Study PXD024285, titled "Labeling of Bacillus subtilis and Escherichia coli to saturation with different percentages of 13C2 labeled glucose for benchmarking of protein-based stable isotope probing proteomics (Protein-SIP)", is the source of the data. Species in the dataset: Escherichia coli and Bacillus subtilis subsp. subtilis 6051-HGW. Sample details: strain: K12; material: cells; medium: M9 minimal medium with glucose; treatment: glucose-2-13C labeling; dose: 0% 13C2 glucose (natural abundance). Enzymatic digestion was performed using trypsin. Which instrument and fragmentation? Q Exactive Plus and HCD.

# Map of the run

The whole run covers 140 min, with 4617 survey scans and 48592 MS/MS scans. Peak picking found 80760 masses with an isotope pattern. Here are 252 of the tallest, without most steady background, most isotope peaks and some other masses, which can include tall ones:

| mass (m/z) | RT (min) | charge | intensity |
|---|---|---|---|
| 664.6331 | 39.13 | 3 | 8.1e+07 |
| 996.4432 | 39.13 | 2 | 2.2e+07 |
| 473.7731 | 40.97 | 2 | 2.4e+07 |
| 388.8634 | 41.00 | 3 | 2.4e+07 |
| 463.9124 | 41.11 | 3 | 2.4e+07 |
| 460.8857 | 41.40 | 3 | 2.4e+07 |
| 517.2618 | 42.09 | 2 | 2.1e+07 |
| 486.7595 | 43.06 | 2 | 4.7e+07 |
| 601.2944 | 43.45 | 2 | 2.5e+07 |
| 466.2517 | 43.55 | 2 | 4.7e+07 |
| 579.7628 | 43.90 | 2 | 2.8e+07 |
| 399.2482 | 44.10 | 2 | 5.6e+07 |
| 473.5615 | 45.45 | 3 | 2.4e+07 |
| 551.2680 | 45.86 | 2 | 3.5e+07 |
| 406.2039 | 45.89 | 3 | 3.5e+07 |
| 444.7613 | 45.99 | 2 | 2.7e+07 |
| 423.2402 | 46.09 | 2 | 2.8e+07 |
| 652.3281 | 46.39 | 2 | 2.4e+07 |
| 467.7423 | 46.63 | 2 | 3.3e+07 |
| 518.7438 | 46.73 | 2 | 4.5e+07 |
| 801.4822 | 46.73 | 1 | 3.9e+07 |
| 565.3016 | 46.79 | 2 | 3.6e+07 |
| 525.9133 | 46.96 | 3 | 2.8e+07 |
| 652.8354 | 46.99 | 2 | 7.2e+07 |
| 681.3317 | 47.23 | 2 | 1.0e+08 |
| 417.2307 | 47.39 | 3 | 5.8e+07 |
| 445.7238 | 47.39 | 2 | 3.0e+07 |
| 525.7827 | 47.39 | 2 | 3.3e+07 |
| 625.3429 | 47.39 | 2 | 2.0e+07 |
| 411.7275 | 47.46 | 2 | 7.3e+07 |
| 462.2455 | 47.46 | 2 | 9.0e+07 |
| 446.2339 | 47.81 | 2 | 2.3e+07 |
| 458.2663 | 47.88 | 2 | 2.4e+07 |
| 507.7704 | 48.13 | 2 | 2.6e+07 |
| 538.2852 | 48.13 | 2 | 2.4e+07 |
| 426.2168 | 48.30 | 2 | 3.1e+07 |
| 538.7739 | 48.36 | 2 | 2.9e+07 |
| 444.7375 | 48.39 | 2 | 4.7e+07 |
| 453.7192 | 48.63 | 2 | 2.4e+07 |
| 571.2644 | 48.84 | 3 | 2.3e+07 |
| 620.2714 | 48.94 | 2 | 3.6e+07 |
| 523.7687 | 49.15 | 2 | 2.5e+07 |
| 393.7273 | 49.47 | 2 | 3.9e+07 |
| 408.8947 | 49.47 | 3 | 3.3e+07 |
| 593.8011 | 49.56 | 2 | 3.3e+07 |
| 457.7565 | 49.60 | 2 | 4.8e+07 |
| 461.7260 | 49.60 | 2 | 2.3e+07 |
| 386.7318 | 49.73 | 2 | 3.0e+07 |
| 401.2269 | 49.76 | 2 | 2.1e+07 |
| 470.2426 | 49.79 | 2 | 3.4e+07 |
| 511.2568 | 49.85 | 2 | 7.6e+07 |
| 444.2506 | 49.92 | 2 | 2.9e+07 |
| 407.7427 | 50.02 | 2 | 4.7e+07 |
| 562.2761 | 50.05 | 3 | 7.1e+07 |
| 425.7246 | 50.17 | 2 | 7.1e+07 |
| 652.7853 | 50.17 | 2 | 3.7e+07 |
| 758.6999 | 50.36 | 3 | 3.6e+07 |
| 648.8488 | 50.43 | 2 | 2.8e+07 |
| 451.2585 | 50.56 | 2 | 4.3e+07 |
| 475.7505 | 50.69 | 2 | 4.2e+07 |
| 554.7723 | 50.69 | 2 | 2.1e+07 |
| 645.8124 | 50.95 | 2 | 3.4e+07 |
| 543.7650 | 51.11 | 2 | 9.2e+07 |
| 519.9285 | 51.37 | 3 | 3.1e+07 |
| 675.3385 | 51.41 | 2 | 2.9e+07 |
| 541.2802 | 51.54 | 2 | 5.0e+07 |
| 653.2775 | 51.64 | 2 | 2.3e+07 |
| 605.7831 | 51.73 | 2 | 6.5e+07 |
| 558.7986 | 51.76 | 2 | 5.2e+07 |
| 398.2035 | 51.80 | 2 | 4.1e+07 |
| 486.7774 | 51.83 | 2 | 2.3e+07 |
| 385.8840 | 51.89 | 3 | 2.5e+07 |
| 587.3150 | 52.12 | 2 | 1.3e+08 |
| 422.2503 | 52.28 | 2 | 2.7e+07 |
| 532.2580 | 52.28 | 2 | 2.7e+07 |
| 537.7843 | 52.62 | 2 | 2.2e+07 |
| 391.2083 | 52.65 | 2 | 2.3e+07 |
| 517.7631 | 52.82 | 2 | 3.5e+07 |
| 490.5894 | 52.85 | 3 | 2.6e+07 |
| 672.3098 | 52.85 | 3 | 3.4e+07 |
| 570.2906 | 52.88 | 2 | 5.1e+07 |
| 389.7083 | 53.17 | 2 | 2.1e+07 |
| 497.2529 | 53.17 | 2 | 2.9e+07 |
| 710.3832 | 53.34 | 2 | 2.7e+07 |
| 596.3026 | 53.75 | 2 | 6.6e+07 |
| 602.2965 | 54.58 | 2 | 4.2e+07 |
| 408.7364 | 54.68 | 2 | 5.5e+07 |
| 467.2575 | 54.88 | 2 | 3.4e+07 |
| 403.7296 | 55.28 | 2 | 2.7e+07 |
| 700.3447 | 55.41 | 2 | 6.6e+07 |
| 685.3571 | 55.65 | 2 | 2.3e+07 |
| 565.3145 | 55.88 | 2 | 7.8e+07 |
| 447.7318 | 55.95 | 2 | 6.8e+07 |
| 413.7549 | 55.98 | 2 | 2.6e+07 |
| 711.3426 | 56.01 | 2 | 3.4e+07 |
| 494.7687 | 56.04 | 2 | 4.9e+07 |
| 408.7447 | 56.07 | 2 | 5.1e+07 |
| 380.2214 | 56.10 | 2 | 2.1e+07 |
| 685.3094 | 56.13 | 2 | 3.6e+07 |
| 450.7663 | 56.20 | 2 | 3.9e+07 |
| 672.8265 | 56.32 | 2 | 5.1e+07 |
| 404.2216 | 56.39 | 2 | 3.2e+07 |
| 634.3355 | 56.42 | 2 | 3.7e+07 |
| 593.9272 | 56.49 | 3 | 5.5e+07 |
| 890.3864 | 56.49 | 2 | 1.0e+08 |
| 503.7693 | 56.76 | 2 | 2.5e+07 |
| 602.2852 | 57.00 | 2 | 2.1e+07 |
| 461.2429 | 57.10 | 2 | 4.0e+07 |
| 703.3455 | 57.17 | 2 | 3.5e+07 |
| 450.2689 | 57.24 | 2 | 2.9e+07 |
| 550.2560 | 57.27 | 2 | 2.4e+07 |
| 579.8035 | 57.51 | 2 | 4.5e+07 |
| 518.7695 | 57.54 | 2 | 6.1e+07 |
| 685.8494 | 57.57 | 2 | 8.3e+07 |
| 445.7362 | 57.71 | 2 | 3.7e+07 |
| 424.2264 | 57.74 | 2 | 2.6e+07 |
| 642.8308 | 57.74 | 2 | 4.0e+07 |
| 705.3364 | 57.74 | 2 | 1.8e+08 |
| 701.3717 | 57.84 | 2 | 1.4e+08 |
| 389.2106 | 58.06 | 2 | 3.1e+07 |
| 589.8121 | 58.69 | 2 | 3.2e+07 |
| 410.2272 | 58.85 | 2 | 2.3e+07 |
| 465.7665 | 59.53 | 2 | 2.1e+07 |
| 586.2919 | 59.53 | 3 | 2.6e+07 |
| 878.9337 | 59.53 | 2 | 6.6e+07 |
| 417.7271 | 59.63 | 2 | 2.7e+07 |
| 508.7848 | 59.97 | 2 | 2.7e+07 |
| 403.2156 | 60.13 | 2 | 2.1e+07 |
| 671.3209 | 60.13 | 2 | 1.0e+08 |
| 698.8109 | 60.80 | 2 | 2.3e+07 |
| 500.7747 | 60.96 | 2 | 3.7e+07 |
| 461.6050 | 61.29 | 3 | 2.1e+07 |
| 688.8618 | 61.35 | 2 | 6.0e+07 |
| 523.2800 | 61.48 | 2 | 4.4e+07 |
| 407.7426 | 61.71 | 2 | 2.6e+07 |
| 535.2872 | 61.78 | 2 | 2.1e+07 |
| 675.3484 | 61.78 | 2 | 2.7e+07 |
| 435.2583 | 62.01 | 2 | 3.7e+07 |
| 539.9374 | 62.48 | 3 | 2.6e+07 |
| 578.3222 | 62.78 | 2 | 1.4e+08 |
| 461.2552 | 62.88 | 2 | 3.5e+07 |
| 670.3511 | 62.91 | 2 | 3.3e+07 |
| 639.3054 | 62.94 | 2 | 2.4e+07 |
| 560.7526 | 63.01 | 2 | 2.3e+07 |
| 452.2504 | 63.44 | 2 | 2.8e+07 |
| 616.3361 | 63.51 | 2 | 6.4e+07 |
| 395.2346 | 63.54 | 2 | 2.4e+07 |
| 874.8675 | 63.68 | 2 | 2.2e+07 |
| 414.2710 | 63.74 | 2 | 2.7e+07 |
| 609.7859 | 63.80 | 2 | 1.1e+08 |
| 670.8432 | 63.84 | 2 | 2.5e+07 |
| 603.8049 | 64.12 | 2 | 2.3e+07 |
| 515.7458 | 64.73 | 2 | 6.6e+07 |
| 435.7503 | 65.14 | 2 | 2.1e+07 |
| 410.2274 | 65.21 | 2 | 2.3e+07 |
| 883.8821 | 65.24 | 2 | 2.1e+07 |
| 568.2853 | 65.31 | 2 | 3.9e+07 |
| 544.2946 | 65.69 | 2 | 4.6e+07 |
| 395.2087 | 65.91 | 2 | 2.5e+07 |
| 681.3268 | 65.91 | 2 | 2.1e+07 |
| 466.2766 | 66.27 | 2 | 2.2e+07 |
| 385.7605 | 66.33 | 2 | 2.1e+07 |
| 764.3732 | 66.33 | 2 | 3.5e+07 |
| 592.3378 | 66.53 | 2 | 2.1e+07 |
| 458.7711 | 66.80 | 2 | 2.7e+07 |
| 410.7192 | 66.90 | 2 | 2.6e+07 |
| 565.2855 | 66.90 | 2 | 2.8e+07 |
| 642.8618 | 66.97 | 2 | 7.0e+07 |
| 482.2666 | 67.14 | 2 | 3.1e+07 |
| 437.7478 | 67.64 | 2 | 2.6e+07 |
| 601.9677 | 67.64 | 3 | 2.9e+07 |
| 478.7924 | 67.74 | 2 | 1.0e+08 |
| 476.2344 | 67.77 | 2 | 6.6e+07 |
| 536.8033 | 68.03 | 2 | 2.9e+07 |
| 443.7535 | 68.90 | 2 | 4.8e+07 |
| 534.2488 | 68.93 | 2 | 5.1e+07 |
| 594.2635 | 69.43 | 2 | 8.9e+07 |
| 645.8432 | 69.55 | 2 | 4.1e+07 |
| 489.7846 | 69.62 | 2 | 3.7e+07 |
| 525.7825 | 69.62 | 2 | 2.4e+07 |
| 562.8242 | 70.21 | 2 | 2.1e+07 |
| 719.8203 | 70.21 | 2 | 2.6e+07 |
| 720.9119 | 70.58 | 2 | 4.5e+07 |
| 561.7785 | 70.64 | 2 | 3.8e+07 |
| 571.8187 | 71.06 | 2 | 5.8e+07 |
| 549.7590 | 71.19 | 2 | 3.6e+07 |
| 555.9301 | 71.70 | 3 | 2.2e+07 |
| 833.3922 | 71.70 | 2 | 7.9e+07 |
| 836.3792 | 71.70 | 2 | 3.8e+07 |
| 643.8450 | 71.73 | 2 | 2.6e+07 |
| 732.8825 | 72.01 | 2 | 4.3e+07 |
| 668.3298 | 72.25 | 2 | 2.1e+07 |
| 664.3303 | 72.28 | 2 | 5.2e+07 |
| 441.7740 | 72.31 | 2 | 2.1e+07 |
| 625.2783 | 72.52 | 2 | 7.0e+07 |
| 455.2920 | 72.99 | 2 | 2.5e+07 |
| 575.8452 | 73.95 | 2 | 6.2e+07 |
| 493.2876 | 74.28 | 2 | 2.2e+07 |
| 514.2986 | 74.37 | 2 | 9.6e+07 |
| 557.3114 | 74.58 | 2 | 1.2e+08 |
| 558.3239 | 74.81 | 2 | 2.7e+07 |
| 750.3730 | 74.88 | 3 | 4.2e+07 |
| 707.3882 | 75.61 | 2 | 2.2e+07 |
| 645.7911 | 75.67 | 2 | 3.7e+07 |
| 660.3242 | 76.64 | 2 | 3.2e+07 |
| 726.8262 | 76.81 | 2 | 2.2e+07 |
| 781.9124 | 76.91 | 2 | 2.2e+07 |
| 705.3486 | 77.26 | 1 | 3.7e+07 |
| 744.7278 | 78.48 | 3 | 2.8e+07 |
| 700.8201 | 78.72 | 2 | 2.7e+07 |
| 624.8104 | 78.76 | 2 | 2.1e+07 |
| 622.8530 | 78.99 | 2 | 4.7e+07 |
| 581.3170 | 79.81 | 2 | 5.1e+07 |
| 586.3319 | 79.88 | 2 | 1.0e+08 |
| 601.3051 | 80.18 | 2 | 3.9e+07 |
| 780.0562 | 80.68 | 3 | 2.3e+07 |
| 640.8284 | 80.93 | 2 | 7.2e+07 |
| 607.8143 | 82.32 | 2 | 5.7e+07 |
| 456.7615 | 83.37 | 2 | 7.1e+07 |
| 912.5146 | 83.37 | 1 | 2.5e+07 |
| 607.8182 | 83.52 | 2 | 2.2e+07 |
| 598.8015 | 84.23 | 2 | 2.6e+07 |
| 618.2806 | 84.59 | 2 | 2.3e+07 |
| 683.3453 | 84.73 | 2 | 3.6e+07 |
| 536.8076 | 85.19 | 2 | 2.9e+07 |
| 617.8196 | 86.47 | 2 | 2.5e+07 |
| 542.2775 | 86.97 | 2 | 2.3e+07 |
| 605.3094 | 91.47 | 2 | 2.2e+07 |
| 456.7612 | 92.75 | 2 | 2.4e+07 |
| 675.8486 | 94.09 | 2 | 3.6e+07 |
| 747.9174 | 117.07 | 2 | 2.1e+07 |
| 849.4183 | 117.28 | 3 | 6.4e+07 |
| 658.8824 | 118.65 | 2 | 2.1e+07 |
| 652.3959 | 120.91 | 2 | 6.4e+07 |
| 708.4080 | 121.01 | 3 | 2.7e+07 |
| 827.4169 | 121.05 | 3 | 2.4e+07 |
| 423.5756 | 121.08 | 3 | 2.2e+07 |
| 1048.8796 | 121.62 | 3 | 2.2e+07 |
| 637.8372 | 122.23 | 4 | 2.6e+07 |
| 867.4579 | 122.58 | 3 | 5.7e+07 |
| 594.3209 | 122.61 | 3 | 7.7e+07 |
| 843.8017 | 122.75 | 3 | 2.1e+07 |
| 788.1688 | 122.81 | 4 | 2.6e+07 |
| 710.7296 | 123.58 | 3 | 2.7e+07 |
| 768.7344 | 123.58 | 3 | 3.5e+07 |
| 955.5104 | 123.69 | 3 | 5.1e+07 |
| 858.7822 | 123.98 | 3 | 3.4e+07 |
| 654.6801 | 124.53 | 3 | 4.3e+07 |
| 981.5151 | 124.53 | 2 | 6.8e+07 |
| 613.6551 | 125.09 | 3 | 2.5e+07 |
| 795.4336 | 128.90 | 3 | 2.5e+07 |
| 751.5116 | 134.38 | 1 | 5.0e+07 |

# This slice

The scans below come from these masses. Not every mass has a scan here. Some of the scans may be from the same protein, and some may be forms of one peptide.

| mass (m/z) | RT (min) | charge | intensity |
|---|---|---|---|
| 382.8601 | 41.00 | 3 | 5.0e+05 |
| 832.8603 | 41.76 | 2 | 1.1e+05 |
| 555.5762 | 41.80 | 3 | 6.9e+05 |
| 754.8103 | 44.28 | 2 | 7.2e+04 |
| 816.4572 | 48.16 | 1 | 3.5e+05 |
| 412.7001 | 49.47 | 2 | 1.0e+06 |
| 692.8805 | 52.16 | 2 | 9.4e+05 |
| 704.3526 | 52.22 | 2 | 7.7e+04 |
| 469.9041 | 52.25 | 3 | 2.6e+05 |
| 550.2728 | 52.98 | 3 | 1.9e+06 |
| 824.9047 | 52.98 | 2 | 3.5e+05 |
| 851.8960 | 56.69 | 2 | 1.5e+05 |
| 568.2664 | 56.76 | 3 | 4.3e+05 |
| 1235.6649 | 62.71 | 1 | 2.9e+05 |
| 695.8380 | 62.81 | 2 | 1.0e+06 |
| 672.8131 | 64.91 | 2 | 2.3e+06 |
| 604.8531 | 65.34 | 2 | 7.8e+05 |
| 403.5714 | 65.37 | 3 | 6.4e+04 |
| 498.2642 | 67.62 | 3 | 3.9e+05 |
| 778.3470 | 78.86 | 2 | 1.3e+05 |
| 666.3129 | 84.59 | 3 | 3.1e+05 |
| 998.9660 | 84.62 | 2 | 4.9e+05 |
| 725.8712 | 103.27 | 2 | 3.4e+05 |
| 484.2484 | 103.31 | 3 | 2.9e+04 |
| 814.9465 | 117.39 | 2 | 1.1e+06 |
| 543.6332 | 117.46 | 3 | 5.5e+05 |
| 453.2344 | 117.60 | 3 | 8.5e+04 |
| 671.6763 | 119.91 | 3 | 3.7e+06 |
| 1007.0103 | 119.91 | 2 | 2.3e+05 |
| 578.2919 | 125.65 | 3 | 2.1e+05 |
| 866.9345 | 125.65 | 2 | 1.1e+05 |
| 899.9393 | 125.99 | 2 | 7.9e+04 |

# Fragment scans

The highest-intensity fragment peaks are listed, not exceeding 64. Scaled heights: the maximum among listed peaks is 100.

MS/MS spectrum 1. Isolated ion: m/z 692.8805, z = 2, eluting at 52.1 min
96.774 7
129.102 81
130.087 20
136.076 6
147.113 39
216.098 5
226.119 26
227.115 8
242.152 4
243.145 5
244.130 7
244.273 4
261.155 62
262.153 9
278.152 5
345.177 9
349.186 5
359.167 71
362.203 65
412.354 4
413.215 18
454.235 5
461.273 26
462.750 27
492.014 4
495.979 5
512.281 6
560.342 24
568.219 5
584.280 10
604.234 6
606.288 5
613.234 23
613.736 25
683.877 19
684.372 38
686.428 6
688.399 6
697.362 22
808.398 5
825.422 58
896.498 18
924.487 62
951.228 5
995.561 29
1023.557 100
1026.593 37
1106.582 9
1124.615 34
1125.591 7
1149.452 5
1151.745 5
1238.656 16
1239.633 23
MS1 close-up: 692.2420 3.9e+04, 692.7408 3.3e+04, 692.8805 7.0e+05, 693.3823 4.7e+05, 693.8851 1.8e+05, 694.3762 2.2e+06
Putative peptide: SRDPQLQVVTNK, firm, 99%
Assignments: {"y1": 147.113, "y2": 261.155, "y3": 362.203, "y4": 461.273, "y5": 560.342, "y6": 688.399, "y9": 1026.593, "b3": 359.167, "b5": 584.280, "b6": 697.362, "b6++": 349.186, "b7": 825.422, "b7++": 413.215, "b8": 924.487, "b8++": 462.750, "b9": 1023.557, "b9++": 512.281, "b10": 1124.615, "b11": 1238.656, "y1-H2O": 129.102, "y1-NH3": 130.087, "y2-H2O": 243.145, "y2-NH3": 244.130, "y3-NH3": 345.177, "b2-NH3": 227.115, "b7-NH3": 808.398, "b8-NH3++": 454.235, "a8": 896.498, "a9": 995.561, "parent-H2O++": 683.877, "parent-NH3++": 684.372, "internal-TN": 216.098, "internal-PQ": 226.119, "internal-QL": 242.152}

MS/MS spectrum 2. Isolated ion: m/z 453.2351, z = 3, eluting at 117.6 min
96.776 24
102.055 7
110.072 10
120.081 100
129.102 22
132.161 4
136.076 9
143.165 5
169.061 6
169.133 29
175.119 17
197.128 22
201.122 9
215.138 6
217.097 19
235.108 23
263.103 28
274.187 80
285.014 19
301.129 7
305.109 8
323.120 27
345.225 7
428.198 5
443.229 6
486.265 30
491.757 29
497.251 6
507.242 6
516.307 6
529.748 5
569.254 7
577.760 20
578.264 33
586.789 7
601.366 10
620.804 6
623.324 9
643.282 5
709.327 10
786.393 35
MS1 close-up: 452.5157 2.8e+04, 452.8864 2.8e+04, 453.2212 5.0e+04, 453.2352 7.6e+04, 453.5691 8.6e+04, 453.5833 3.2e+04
Putative peptide: FDIPVYHPDVR, firm, 99%
Assignments: {"y1": 175.119, "y2": 274.187, "y4": 486.265, "y5": 623.324, "y6": 786.393, "y7++": 443.229, "y8++": 491.757, "b2": 263.103, "a2": 235.108, "internal-PV-CO": 169.133, "internal-PV": 197.128, "internal-YH": 301.129, "internal-PVYH": 497.251, "internal-PVYHPD": 709.327, "Imm-H": 110.072, "Imm-F": 120.081, "Imm-Y": 136.076}

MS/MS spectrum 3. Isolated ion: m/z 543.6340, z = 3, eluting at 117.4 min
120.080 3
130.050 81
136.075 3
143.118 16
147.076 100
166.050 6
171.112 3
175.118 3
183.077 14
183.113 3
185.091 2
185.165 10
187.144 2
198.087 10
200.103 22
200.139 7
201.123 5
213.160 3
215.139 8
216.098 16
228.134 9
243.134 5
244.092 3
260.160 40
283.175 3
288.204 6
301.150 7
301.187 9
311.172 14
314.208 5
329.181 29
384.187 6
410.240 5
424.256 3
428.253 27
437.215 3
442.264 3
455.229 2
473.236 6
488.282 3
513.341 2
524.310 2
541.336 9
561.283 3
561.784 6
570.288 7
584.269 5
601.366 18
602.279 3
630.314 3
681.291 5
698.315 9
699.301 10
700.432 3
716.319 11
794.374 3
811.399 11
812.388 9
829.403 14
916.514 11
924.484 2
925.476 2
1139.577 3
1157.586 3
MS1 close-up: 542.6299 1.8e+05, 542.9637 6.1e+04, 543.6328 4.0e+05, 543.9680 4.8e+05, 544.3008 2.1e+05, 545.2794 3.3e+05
Putative peptide: AQTTAENIINTLVIQ, firm, 99%
Assignments: {"y1": 147.076, "y2": 260.160, "b2": 200.103, "b3": 301.150, "b5": 473.236, "b6": 602.279, "b7": 716.319, "b8": 829.403, "b11": 1157.586, "y1-NH3": 130.050, "y2-NH3": 243.134, "b2-NH3": 183.077, "b4-H2O": 384.187, "b5-H2O": 455.229, "b6-H2O": 584.269, "b7-H2O": 698.315, "b7-NH3": 699.301, "b8-H2O": 811.399, "b9-H2O": 924.484, "b11-H2O": 1139.577, "internal-LV-CO": 185.165, "internal-TL-CO": 187.144, "internal-NT-H2O": 198.087, "internal-NI-CO": 200.139, "internal-LV": 213.160, "internal-TL": 215.139, "internal-NT": 216.098, "internal-NI": 228.134, "internal-EN": 244.092, "internal-INT-H2O": 311.172, "internal-TLV": 314.208, "internal-INT": 329.181, "internal-NTLV": 428.253, "internal-IINT": 442.264}
Likely co-fragmented peptide: GIDTVLAELR (2+), giving b2 171.112, y1 175.118, y2 288.204, y4 488.282, y5 601.366, y6 700.432, y8 916.514

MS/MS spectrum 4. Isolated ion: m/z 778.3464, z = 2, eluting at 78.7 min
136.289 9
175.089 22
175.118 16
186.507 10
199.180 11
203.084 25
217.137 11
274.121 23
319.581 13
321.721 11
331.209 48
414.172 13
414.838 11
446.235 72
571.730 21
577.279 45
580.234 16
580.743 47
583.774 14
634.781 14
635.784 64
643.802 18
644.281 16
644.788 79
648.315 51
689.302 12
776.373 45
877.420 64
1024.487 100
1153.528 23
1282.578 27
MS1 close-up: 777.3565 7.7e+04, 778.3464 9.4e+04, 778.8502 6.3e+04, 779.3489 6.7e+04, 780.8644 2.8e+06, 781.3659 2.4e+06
Putative peptide: no confident match

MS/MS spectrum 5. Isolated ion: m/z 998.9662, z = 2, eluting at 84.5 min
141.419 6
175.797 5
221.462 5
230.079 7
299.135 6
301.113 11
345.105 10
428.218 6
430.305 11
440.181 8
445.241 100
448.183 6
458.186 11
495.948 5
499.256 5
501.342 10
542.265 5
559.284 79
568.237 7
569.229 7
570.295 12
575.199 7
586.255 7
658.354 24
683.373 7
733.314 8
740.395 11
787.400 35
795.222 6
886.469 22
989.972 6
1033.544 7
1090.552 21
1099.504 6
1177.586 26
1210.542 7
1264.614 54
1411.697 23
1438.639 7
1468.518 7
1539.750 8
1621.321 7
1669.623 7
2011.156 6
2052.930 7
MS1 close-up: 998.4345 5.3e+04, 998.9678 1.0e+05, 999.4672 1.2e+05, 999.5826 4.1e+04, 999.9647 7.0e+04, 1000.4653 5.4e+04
Putative peptide: IGDGDQFSSGFVEVNPNSK, firm, 99%
Assignments: {"y4": 445.241, "y5": 559.284, "y6": 658.354, "y7": 787.400, "y8": 886.469, "y9": 1033.544, "y10": 1090.552, "y11": 1177.586, "y12": 1264.614, "y13": 1411.697, "y14": 1539.750, "b5": 458.186, "b6": 586.255, "b7": 733.314, "b12": 1210.542, "b14": 1438.639, "y4-NH3": 428.218, "y5-NH3": 542.265, "b5-H2O": 440.181, "b6-H2O": 568.237, "b6-NH3": 569.229, "parent-H2O++": 989.972, "internal-GDG": 230.079, "internal-PNS": 299.135, "internal-GDQ": 301.113, "internal-GDGD": 345.105, "internal-GDQF": 448.183}

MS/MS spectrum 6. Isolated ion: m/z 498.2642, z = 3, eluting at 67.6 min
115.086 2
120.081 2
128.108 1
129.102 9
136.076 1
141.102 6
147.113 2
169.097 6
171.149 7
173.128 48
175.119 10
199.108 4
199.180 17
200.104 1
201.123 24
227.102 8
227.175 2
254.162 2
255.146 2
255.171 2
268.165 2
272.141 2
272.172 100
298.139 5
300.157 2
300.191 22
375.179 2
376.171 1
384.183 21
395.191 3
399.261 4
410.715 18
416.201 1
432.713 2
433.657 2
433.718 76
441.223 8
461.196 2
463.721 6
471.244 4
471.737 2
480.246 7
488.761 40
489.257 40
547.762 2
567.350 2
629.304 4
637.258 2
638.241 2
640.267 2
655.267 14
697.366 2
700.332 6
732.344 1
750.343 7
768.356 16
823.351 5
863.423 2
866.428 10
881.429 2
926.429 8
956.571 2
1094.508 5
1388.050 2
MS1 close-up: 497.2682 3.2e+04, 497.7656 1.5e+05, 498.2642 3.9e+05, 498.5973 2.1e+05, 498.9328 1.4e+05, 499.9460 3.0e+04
Putative peptide: SIVVPAPEAQNDPR, firm, 99%
Assignments: {"y1": 175.119, "y2": 272.172, "y5": 629.304, "y6": 700.332, "y8": 926.429, "y8++": 463.721, "y10": 1094.508, "y10++": 547.762, "b2": 201.123, "b3": 300.191, "b4": 399.261, "b6": 567.350, "y2-H2O": 254.162, "y2-NH3": 255.146, "a2": 173.128, "internal-VPA": 268.165, "internal-APE": 298.139, "internal-PAPE": 395.191, "internal-PEAQND": 655.267}

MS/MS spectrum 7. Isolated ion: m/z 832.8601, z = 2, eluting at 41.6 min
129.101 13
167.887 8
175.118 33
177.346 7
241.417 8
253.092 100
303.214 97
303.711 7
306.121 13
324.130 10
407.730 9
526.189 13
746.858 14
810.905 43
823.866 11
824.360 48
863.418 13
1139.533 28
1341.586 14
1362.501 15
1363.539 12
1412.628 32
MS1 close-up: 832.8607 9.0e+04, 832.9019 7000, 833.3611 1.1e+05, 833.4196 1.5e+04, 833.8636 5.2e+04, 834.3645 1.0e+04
Putative peptide: HDASDFETNTEDKR, good, 90%
Assignments: {"y1": 175.118, "y2": 303.214, "y7": 863.418, "y9": 1139.533, "y11": 1341.586, "y12": 1412.628, "b2": 253.092, "b3": 324.130, "b5": 526.189, "b12": 1362.501, "b3-H2O": 306.121}

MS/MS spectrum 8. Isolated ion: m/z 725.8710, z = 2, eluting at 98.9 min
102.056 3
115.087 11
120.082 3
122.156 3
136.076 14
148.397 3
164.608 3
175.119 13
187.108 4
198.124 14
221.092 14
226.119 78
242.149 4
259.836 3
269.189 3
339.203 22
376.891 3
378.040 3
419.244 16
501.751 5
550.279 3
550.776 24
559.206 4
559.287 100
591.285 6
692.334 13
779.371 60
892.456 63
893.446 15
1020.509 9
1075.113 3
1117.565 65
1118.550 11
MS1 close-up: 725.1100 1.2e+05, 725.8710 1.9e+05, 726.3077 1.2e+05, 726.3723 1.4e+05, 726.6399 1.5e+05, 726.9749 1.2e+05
Putative peptide: YGIPQISTGDMLR, firm, 99%
Assignments: {"y1": 175.119, "y3": 419.244, "y6": 692.334, "y7": 779.371, "y8": 892.456, "y9": 1020.509, "y10": 1117.565, "b2": 221.092, "b5": 559.287, "y9-H2O++": 501.751, "y10-H2O++": 550.279, "y10-NH3++": 550.776, "internal-PQ-CO": 198.124, "internal-PQ": 226.119, "internal-QI": 242.149, "internal-IPQ": 339.203, "Imm-Y": 136.076}

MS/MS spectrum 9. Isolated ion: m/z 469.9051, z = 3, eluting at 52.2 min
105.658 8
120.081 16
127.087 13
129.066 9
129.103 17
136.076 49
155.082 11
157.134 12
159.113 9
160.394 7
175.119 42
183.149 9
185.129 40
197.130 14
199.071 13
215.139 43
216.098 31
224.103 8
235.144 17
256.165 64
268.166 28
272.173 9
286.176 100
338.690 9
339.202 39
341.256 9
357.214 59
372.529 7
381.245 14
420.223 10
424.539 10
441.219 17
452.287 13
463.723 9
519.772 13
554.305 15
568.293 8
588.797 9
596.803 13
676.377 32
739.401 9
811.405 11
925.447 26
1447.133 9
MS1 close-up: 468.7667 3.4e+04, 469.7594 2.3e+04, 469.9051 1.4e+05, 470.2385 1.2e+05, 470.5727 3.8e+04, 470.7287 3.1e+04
Putative peptide: TNGPLNEQLHER, firm, 99%
Assignments: {"y1": 175.119, "y3": 441.219, "y4": 554.305, "y6": 811.405, "y7": 925.447, "y8++": 519.772, "y9++": 568.293, "y10++": 596.803, "b2": 216.098, "b2-NH3": 199.071, "internal-GPL": 268.166}

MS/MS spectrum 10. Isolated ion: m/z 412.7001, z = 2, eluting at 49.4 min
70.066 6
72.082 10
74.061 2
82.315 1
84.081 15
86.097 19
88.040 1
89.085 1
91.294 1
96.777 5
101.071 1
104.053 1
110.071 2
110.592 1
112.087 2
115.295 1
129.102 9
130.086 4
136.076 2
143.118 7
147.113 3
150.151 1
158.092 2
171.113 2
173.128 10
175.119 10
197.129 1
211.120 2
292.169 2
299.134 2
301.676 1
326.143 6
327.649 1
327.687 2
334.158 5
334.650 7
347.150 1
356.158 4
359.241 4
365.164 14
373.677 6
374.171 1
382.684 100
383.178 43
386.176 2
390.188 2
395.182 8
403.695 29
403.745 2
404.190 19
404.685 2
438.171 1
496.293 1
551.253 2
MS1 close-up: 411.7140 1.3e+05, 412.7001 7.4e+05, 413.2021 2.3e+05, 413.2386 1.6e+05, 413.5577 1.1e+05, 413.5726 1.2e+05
Putative peptide: unknown

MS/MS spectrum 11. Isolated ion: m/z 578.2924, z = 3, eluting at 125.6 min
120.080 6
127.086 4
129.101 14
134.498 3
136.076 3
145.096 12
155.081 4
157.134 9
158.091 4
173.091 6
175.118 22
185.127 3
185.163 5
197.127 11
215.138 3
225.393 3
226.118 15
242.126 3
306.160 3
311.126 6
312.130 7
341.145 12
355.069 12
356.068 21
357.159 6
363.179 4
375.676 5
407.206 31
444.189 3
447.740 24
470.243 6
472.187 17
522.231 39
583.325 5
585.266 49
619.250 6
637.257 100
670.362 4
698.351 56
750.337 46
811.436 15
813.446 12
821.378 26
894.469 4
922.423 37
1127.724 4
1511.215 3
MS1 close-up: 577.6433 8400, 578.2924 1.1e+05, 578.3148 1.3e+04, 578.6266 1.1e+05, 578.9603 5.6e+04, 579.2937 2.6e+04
Putative peptide: DPQMLLITAIDDTMR, firm, 99%
Assignments: {"y1": 175.118, "y2": 306.160, "y3": 407.206, "y4": 522.231, "y5": 637.257, "y6": 750.337, "y6++": 375.676, "y7": 821.378, "y8": 922.423, "b3": 341.145, "b4": 472.187, "b5": 585.266, "b6": 698.351, "b7": 811.436, "y1-NH3": 158.091, "y5-H2O": 619.250, "b8-H2O": 894.469, "a4": 444.189, "a6": 670.362, "internal-TA-CO": 145.096, "internal-TA-H2O": 155.081, "internal-AI-CO": 157.134, "internal-TA": 173.091, "internal-AI": 185.127, "internal-IT-H2O": 197.127, "internal-IT": 215.138, "internal-PQ": 226.118, "internal-PQM": 357.159, "internal-PQML": 470.243, "internal-PQMLL": 583.325}

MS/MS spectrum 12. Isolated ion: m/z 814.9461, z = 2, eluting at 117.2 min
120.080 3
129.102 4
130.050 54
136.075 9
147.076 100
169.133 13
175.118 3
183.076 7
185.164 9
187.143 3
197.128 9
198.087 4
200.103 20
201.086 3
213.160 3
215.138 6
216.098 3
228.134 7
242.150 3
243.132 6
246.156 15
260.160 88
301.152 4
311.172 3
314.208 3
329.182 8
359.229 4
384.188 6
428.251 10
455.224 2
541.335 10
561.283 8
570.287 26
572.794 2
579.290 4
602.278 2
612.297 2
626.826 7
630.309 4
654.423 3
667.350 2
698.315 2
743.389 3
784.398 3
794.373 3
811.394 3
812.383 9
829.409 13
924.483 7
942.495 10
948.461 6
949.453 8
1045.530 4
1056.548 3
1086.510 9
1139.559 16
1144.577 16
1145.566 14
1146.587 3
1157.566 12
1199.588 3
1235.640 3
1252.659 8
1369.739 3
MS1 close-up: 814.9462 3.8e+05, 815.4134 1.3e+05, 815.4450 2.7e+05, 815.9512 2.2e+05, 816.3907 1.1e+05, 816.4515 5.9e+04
The same neutral mass as scan 3, in a different charge state and at about the same time. Shared peaks include that scan's b2, b3, b6, b8, b11, y1 and y2.
Putative peptide: AQTTAENIINTLVIQ, firm, 99%
Assignments: {"y1": 147.076, "y2": 260.160, "y3": 359.229, "b2": 200.103, "b3": 301.152, "b6": 602.278, "b8": 829.409, "b9": 942.495, "b10": 1056.548, "b11": 1157.566, "b13": 1369.739, "y1-NH3": 130.050, "y2-H2O": 242.150, "y2-NH3": 243.132, "b2-NH3": 183.076, "b4-H2O": 384.188, "b5-H2O": 455.224, "b7-H2O": 698.315, "b8-H2O": 811.394, "b8-NH3": 812.383, "b9-H2O": 924.483, "b11-H2O": 1139.559, "b12-H2O": 1252.659, "internal-LV-CO": 185.164, "internal-TL-CO": 187.143, "internal-TL-H2O": 197.128, "internal-NT-H2O": 198.087, "internal-AE": 201.086, "internal-LV": 213.160, "internal-TL": 215.138, "internal-NT": 216.098, "internal-NI": 228.134, "internal-INT-H2O": 311.172, "internal-TLV": 314.208, "internal-INT": 329.182, "internal-NTLV": 428.251}

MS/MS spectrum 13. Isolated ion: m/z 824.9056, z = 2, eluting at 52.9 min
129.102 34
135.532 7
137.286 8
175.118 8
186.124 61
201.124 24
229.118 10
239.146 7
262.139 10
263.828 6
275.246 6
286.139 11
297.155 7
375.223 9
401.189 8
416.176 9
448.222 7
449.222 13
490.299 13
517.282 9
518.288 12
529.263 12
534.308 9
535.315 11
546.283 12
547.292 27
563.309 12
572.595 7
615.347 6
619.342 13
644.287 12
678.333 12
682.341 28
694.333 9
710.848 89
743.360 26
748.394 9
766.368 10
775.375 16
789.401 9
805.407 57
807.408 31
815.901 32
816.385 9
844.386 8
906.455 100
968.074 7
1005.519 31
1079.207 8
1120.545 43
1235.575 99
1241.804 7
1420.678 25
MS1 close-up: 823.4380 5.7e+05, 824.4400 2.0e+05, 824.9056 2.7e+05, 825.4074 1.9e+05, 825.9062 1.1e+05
Putative peptide: VEGKDDVTGEELTTR, firm, 99%
Assignments: {"y1": 175.118, "y4": 490.299, "y5": 619.342, "y6": 748.394, "y7": 805.407, "y8": 906.455, "y9": 1005.519, "y10": 1120.545, "y11": 1235.575, "y12++": 682.341, "y13": 1420.678, "y13++": 710.848, "y14++": 775.375, "b2": 229.118, "b3": 286.139, "b5": 529.263, "b6": 644.287, "b7": 743.360, "y14-H2O++": 766.368, "b13-H2O++": 678.333, "a2": 201.124, "parent-H2O++": 815.901, "parent-NH3++": 816.385, "internal-GK": 186.124, "internal-GKDD": 416.176}

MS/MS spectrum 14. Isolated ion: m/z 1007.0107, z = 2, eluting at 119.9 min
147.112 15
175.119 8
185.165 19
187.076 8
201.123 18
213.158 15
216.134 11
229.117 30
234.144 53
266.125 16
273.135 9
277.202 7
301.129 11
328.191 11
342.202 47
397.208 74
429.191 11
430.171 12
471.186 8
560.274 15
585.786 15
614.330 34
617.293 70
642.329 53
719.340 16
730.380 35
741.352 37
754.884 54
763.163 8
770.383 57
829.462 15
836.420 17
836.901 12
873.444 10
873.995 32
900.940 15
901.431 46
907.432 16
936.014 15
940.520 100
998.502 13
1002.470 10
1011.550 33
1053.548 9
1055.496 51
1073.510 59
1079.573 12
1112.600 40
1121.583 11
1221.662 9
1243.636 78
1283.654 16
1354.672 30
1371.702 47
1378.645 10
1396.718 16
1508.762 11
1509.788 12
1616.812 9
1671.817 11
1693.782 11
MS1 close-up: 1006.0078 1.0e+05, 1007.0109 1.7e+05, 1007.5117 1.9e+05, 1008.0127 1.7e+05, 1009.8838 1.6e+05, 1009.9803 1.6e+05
Putative peptide: LVEYHQMTAPLIGYYSK, firm, 99%
Assignments: {"y1": 147.112, "y2": 234.144, "y3": 397.208, "y4": 560.274, "y5": 617.293, "y6": 730.380, "y8": 940.520, "y9": 1011.550, "y10": 1112.600, "y11": 1243.636, "y12": 1371.702, "y13": 1508.762, "y13++": 754.884, "y14": 1671.817, "y14++": 836.420, "y15++": 900.940, "b2": 213.158, "b3": 342.202, "b5": 642.329, "b6": 770.383, "b7": 901.431, "b8": 1002.470, "b9": 1073.510, "b10++": 585.786, "b11": 1283.654, "b12": 1396.718, "b14": 1616.812, "y2-H2O": 216.134, "y12-NH3": 1354.672, "b9-H2O": 1055.496, "a2": 185.165, "a5": 614.330, "parent-NH3++": 998.502, "internal-VE-CO": 201.123, "internal-VE": 229.117, "internal-HQ": 266.125, "internal-YH-CO": 273.135, "internal-YH": 301.129, "internal-YHQ": 429.191, "internal-EYH": 430.171, "internal-GYYS": 471.186}

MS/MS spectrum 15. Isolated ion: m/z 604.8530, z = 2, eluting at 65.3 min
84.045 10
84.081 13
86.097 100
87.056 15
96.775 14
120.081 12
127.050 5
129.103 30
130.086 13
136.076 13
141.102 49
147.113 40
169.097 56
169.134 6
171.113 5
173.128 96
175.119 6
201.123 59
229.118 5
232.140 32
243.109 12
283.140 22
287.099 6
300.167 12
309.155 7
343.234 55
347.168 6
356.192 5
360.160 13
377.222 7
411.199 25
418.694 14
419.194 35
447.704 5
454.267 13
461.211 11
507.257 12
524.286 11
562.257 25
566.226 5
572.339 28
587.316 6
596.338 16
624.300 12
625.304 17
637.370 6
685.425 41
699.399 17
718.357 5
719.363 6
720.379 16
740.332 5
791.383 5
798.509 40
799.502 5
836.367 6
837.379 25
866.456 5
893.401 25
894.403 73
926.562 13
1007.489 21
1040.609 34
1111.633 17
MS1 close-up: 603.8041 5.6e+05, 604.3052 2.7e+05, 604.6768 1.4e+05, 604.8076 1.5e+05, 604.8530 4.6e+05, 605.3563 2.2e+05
Putative peptide: PANQLLTQPVK, firm, 99%
Assignments: {"y1": 147.113, "y3": 343.234, "y5": 572.339, "y6": 685.425, "y7": 798.509, "y8": 926.562, "y9": 1040.609, "b2": 169.097, "b3": 283.140, "b4": 411.199, "b5": 524.286, "b6": 637.370, "y1-H2O": 129.103, "y1-NH3": 130.086, "y4-NH3": 454.267, "b5-NH3": 507.257, "a2": 141.102, "parent-NH3++": 596.338, "internal-NQ": 243.109, "internal-NQL": 356.192, "Imm-Q-NH3": 84.045, "Imm-K-NH3": 84.081, "Imm-L/I": 86.097, "Imm-N": 87.056}

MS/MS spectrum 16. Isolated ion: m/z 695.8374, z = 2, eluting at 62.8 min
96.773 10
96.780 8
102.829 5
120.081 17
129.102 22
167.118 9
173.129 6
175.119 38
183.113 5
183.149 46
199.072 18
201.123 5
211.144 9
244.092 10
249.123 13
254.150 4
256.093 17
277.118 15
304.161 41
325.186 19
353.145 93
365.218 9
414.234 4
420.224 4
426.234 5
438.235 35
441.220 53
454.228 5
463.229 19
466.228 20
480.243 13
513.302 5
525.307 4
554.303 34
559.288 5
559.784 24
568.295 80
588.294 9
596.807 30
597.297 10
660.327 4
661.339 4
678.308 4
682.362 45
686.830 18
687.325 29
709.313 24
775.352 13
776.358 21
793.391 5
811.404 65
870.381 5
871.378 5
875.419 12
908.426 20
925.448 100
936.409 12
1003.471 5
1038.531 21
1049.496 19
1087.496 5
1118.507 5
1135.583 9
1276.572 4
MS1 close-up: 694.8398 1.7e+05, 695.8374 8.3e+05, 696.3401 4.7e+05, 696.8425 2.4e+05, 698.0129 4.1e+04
Compared with scan 9, the neutral mass is about 17.03 Da lighter. The peaks in common include scan 9's y1, y3, y4, y6, y7, y9++ and y10++.
Putative peptide: TN[Ammonia-loss]GPLNEQLHER, fair, 75%
Assignments: {"y1": 175.119, "y2": 304.161, "y3": 441.220, "y4": 554.303, "y5": 682.362, "y6": 811.404, "y7": 925.448, "y7++": 463.229, "y8": 1038.531, "y9": 1135.583, "y9++": 568.295, "y10++": 596.807, "b2": 199.072, "b3": 256.093, "b4": 353.145, "b5": 466.228, "b7": 709.313, "y6-H2O": 793.391, "y7-NH3": 908.426, "y9-H2O++": 559.288, "y9-NH3++": 559.784, "y10-NH3++": 588.294, "a5": 438.235, "parent-H2O++": 686.830, "parent-NH3++": 687.325, "internal-PL-CO": 183.149, "internal-PL": 211.144, "internal-NE": 244.092, "internal-PLN": 325.186, "internal-PLNE": 454.228}

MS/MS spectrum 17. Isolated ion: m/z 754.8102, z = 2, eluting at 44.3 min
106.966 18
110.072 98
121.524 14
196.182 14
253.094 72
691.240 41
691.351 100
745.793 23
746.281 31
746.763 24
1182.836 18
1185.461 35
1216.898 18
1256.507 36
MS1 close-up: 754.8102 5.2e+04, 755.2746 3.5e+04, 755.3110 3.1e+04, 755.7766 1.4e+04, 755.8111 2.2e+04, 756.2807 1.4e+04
Putative peptide: HDASDFETNTEDK, tentative, 60%
Assignments: {"y11": 1256.507, "b2": 253.094, "parent-H2O++": 745.793, "Imm-H": 110.072}

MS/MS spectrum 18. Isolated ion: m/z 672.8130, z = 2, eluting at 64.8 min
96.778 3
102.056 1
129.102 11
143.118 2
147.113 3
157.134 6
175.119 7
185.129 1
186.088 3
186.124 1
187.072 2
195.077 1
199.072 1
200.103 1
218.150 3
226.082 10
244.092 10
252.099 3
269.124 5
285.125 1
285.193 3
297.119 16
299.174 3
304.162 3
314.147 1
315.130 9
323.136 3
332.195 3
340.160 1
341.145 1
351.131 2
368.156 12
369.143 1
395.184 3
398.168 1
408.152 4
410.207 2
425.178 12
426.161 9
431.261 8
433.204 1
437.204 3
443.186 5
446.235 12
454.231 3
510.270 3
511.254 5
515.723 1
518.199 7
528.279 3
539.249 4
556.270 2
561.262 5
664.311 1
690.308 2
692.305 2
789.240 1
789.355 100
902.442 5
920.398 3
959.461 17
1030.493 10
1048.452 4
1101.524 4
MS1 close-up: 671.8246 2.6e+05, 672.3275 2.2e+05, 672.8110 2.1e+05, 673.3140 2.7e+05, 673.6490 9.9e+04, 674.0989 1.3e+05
Putative peptide: ENAAGIPMDAAER, firm, 99%
Assignments: {"y1": 175.119, "y2": 304.162, "y4": 446.235, "y5": 561.262, "y6": 692.305, "y7": 789.355, "y7++": 395.184, "y8": 902.442, "y9": 959.461, "y10": 1030.493, "y11": 1101.524, "b2": 244.092, "b3": 315.130, "b5": 443.186, "b6": 556.270, "b2-H2O": 226.082, "b3-H2O": 297.119, "b4-H2O": 368.156, "b4-NH3": 369.143, "b5-H2O": 425.178, "b5-NH3": 426.161, "b6-NH3": 539.249, "a1": 102.056, "a6": 528.279, "parent-NH3++": 664.311, "internal-NA": 186.088, "internal-DA": 187.072, "internal-AAG": 200.103, "internal-NAAG": 314.147}
Likely co-fragmented peptide: ALNVEEQSVQETEQEER (3+), giving b2 185.129, b3 299.174, y3 433.204, y5 690.308, y7 920.398, y8 1048.452

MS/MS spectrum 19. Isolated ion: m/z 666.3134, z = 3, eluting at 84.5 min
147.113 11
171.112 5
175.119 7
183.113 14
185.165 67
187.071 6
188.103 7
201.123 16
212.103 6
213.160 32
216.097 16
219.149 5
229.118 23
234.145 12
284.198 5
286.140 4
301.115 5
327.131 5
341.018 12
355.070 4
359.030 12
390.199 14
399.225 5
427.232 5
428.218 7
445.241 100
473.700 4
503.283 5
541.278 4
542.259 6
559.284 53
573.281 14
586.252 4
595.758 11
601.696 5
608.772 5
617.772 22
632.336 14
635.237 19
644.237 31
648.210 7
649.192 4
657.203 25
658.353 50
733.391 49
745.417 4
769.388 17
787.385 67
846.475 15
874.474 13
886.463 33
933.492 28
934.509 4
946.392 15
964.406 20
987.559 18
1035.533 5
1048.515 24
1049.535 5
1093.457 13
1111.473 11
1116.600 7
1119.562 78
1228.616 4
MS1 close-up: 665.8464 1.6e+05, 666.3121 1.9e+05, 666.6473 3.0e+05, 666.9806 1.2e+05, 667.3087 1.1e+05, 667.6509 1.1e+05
The same neutral mass as scan 5, in a different charge state and at about the same time. Recurring here: scan 5's b6, y4, y5, y6 and y8.
Putative peptide: IGDGDQFSSGFVEVNPNSK, firm, 99%
Assignments: {"y1": 147.113, "y2": 234.145, "y4": 445.241, "y5": 559.284, "y6": 658.353, "y8": 886.463, "b2": 171.112, "b3": 286.140, "b6": 586.252, "b10": 964.406, "b11": 1111.473, "y4-H2O": 427.232, "y4-NH3": 428.218, "y5-H2O": 541.278, "y5-NH3": 542.259, "y7-H2O": 769.388, "b10-H2O": 946.392, "b11-H2O": 1093.457, "internal-GDQ": 301.115}

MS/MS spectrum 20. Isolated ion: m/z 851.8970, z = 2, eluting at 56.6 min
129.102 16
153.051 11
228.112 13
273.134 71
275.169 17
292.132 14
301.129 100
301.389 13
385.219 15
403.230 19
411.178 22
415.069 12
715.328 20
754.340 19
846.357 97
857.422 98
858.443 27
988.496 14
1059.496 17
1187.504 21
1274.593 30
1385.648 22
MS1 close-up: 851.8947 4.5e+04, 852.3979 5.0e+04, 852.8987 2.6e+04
Putative peptide: HYQSGAAMPDELQQK, firm, 99%
Assignments: {"y2": 275.169, "y3": 403.230, "y7": 857.422, "y8": 988.496, "y9": 1059.496, "y12": 1274.593, "b2": 301.129, "b7": 715.328, "b8": 846.357, "y1-H2O": 129.102, "y3-H2O": 385.219, "y13-NH3": 1385.648, "b3-H2O": 411.178, "a2": 273.134}

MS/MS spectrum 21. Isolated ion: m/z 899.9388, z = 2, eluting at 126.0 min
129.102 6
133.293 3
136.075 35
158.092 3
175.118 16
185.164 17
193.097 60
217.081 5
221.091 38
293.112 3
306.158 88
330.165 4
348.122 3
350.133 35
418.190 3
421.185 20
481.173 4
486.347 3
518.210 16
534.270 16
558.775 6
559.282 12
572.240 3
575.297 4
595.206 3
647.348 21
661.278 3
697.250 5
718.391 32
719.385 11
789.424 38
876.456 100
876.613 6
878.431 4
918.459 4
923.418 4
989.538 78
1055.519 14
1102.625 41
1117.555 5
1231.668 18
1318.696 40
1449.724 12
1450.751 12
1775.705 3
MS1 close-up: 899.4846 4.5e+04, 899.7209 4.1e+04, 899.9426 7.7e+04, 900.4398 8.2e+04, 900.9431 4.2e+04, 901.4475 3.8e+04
Putative peptide: GYEMSELLSAALLDMR, firm, 99%
Assignments: {"y1": 175.118, "y2": 306.158, "y3": 421.185, "y4": 534.270, "y5": 647.348, "y6": 718.391, "y7": 789.424, "y8": 876.456, "y9": 989.538, "y10": 1102.625, "y11": 1231.668, "y12": 1318.696, "y13": 1449.724, "b2": 221.091, "b3": 350.133, "b4": 481.173, "b6": 697.250, "b8": 923.418, "y1-NH3": 158.092, "a2": 193.097, "internal-SE": 217.081, "internal-YE": 293.112, "internal-SEL": 330.165, "internal-EMS": 348.122, "Imm-Y": 136.075}

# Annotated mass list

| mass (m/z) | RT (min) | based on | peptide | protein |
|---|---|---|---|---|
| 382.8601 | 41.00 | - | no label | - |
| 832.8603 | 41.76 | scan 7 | HDASDFETNTEDKR | yghU |
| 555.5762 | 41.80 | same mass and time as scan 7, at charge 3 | HDASDFETNTEDKR | yghU |
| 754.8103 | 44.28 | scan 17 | HDASDFETNTEDK (uncertain) | yghU, if the peptide is right |
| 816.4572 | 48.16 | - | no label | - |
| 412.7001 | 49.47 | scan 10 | no label | - |
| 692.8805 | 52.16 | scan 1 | SRDPQLQVVTNK | dcrB |
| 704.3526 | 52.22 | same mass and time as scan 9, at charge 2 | TNGPLNEQLHER | yghU |
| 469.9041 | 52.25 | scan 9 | TNGPLNEQLHER | yghU |
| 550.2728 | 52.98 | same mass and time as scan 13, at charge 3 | VEGKDDVTGEELTTR | adk |
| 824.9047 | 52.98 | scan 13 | VEGKDDVTGEELTTR | adk |
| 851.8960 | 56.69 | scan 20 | HYQSGAAMPDELQQK | dcp |
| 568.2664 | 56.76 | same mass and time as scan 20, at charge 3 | HYQSGAAMPDELQQK | dcp |
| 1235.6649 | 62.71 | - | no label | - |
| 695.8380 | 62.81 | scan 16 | TN[Ammonia-loss]GPLNEQLHER (uncertain) | yghU, if the peptide is right |
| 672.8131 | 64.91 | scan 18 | ENAAGIPMDAAER | manA |
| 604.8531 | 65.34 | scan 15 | PANQLLTQPVK | manA |
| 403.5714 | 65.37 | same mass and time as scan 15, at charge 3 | PANQLLTQPVK | manA |
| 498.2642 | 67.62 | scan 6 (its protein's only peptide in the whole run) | SIVVPAPEAQNDPR | hxpB (rests on one peptide) |
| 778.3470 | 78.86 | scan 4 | no label | - |
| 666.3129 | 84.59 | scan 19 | IGDGDQFSSGFVEVNPNSK | yghU |
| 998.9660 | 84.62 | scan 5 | IGDGDQFSSGFVEVNPNSK | yghU |
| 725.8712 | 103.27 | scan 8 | YGIPQISTGDMLR | adk |
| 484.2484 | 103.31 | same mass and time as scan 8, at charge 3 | YGIPQISTGDMLR | adk |
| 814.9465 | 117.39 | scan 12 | AQTTAENIINTLVIQ | dcrB |
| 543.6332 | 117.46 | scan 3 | AQTTAENIINTLVIQ | dcrB |
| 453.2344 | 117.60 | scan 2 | FDIPVYHPDVR | dcp |
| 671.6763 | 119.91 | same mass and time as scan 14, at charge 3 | LVEYHQMTAPLIGYYSK | adk |
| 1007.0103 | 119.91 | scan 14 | LVEYHQMTAPLIGYYSK | adk |
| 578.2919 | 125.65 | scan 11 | DPQMLLITAIDDTMR | ymgD |
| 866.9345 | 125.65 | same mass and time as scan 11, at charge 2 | DPQMLLITAIDDTMR | ymgD |
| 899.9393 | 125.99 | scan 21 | GYEMSELLSAALLDMR | dcp |

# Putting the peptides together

- Scans 1, 3 and 12: 2 peptides of Inner membrane lipoprotein DcrB (dcrB, P0AEE1). These scans cover residues 109-120 and 171-185 of its 185 residues.
- Scans 2, 20 and 21: 3 peptides of Dipeptidyl carboxypeptidase (dcp, P24171). These scans cover residues 386-396, 521-535 and 545-560 of its 681 residues.
- Scans 5, 7, 9 and 19: 3 peptides of Disulfide-bond oxidoreductase YghU (yghU, Q46845). These scans cover residues 82-100 and 261-286 of its 288 residues. Scans 16 and 17 may belong here too.
- Scans 8, 13 and 14: 3 peptides of Adenylate kinase (adk, P69442). These scans cover residues 24-36, 142-156 and 168-184 of its 214 residues.
- Scans 15 and 18: 2 peptides of Mannose-6-phosphate isomerase (manA, P00946). These scans cover residues 112-124 and 297-307 of its 391 residues.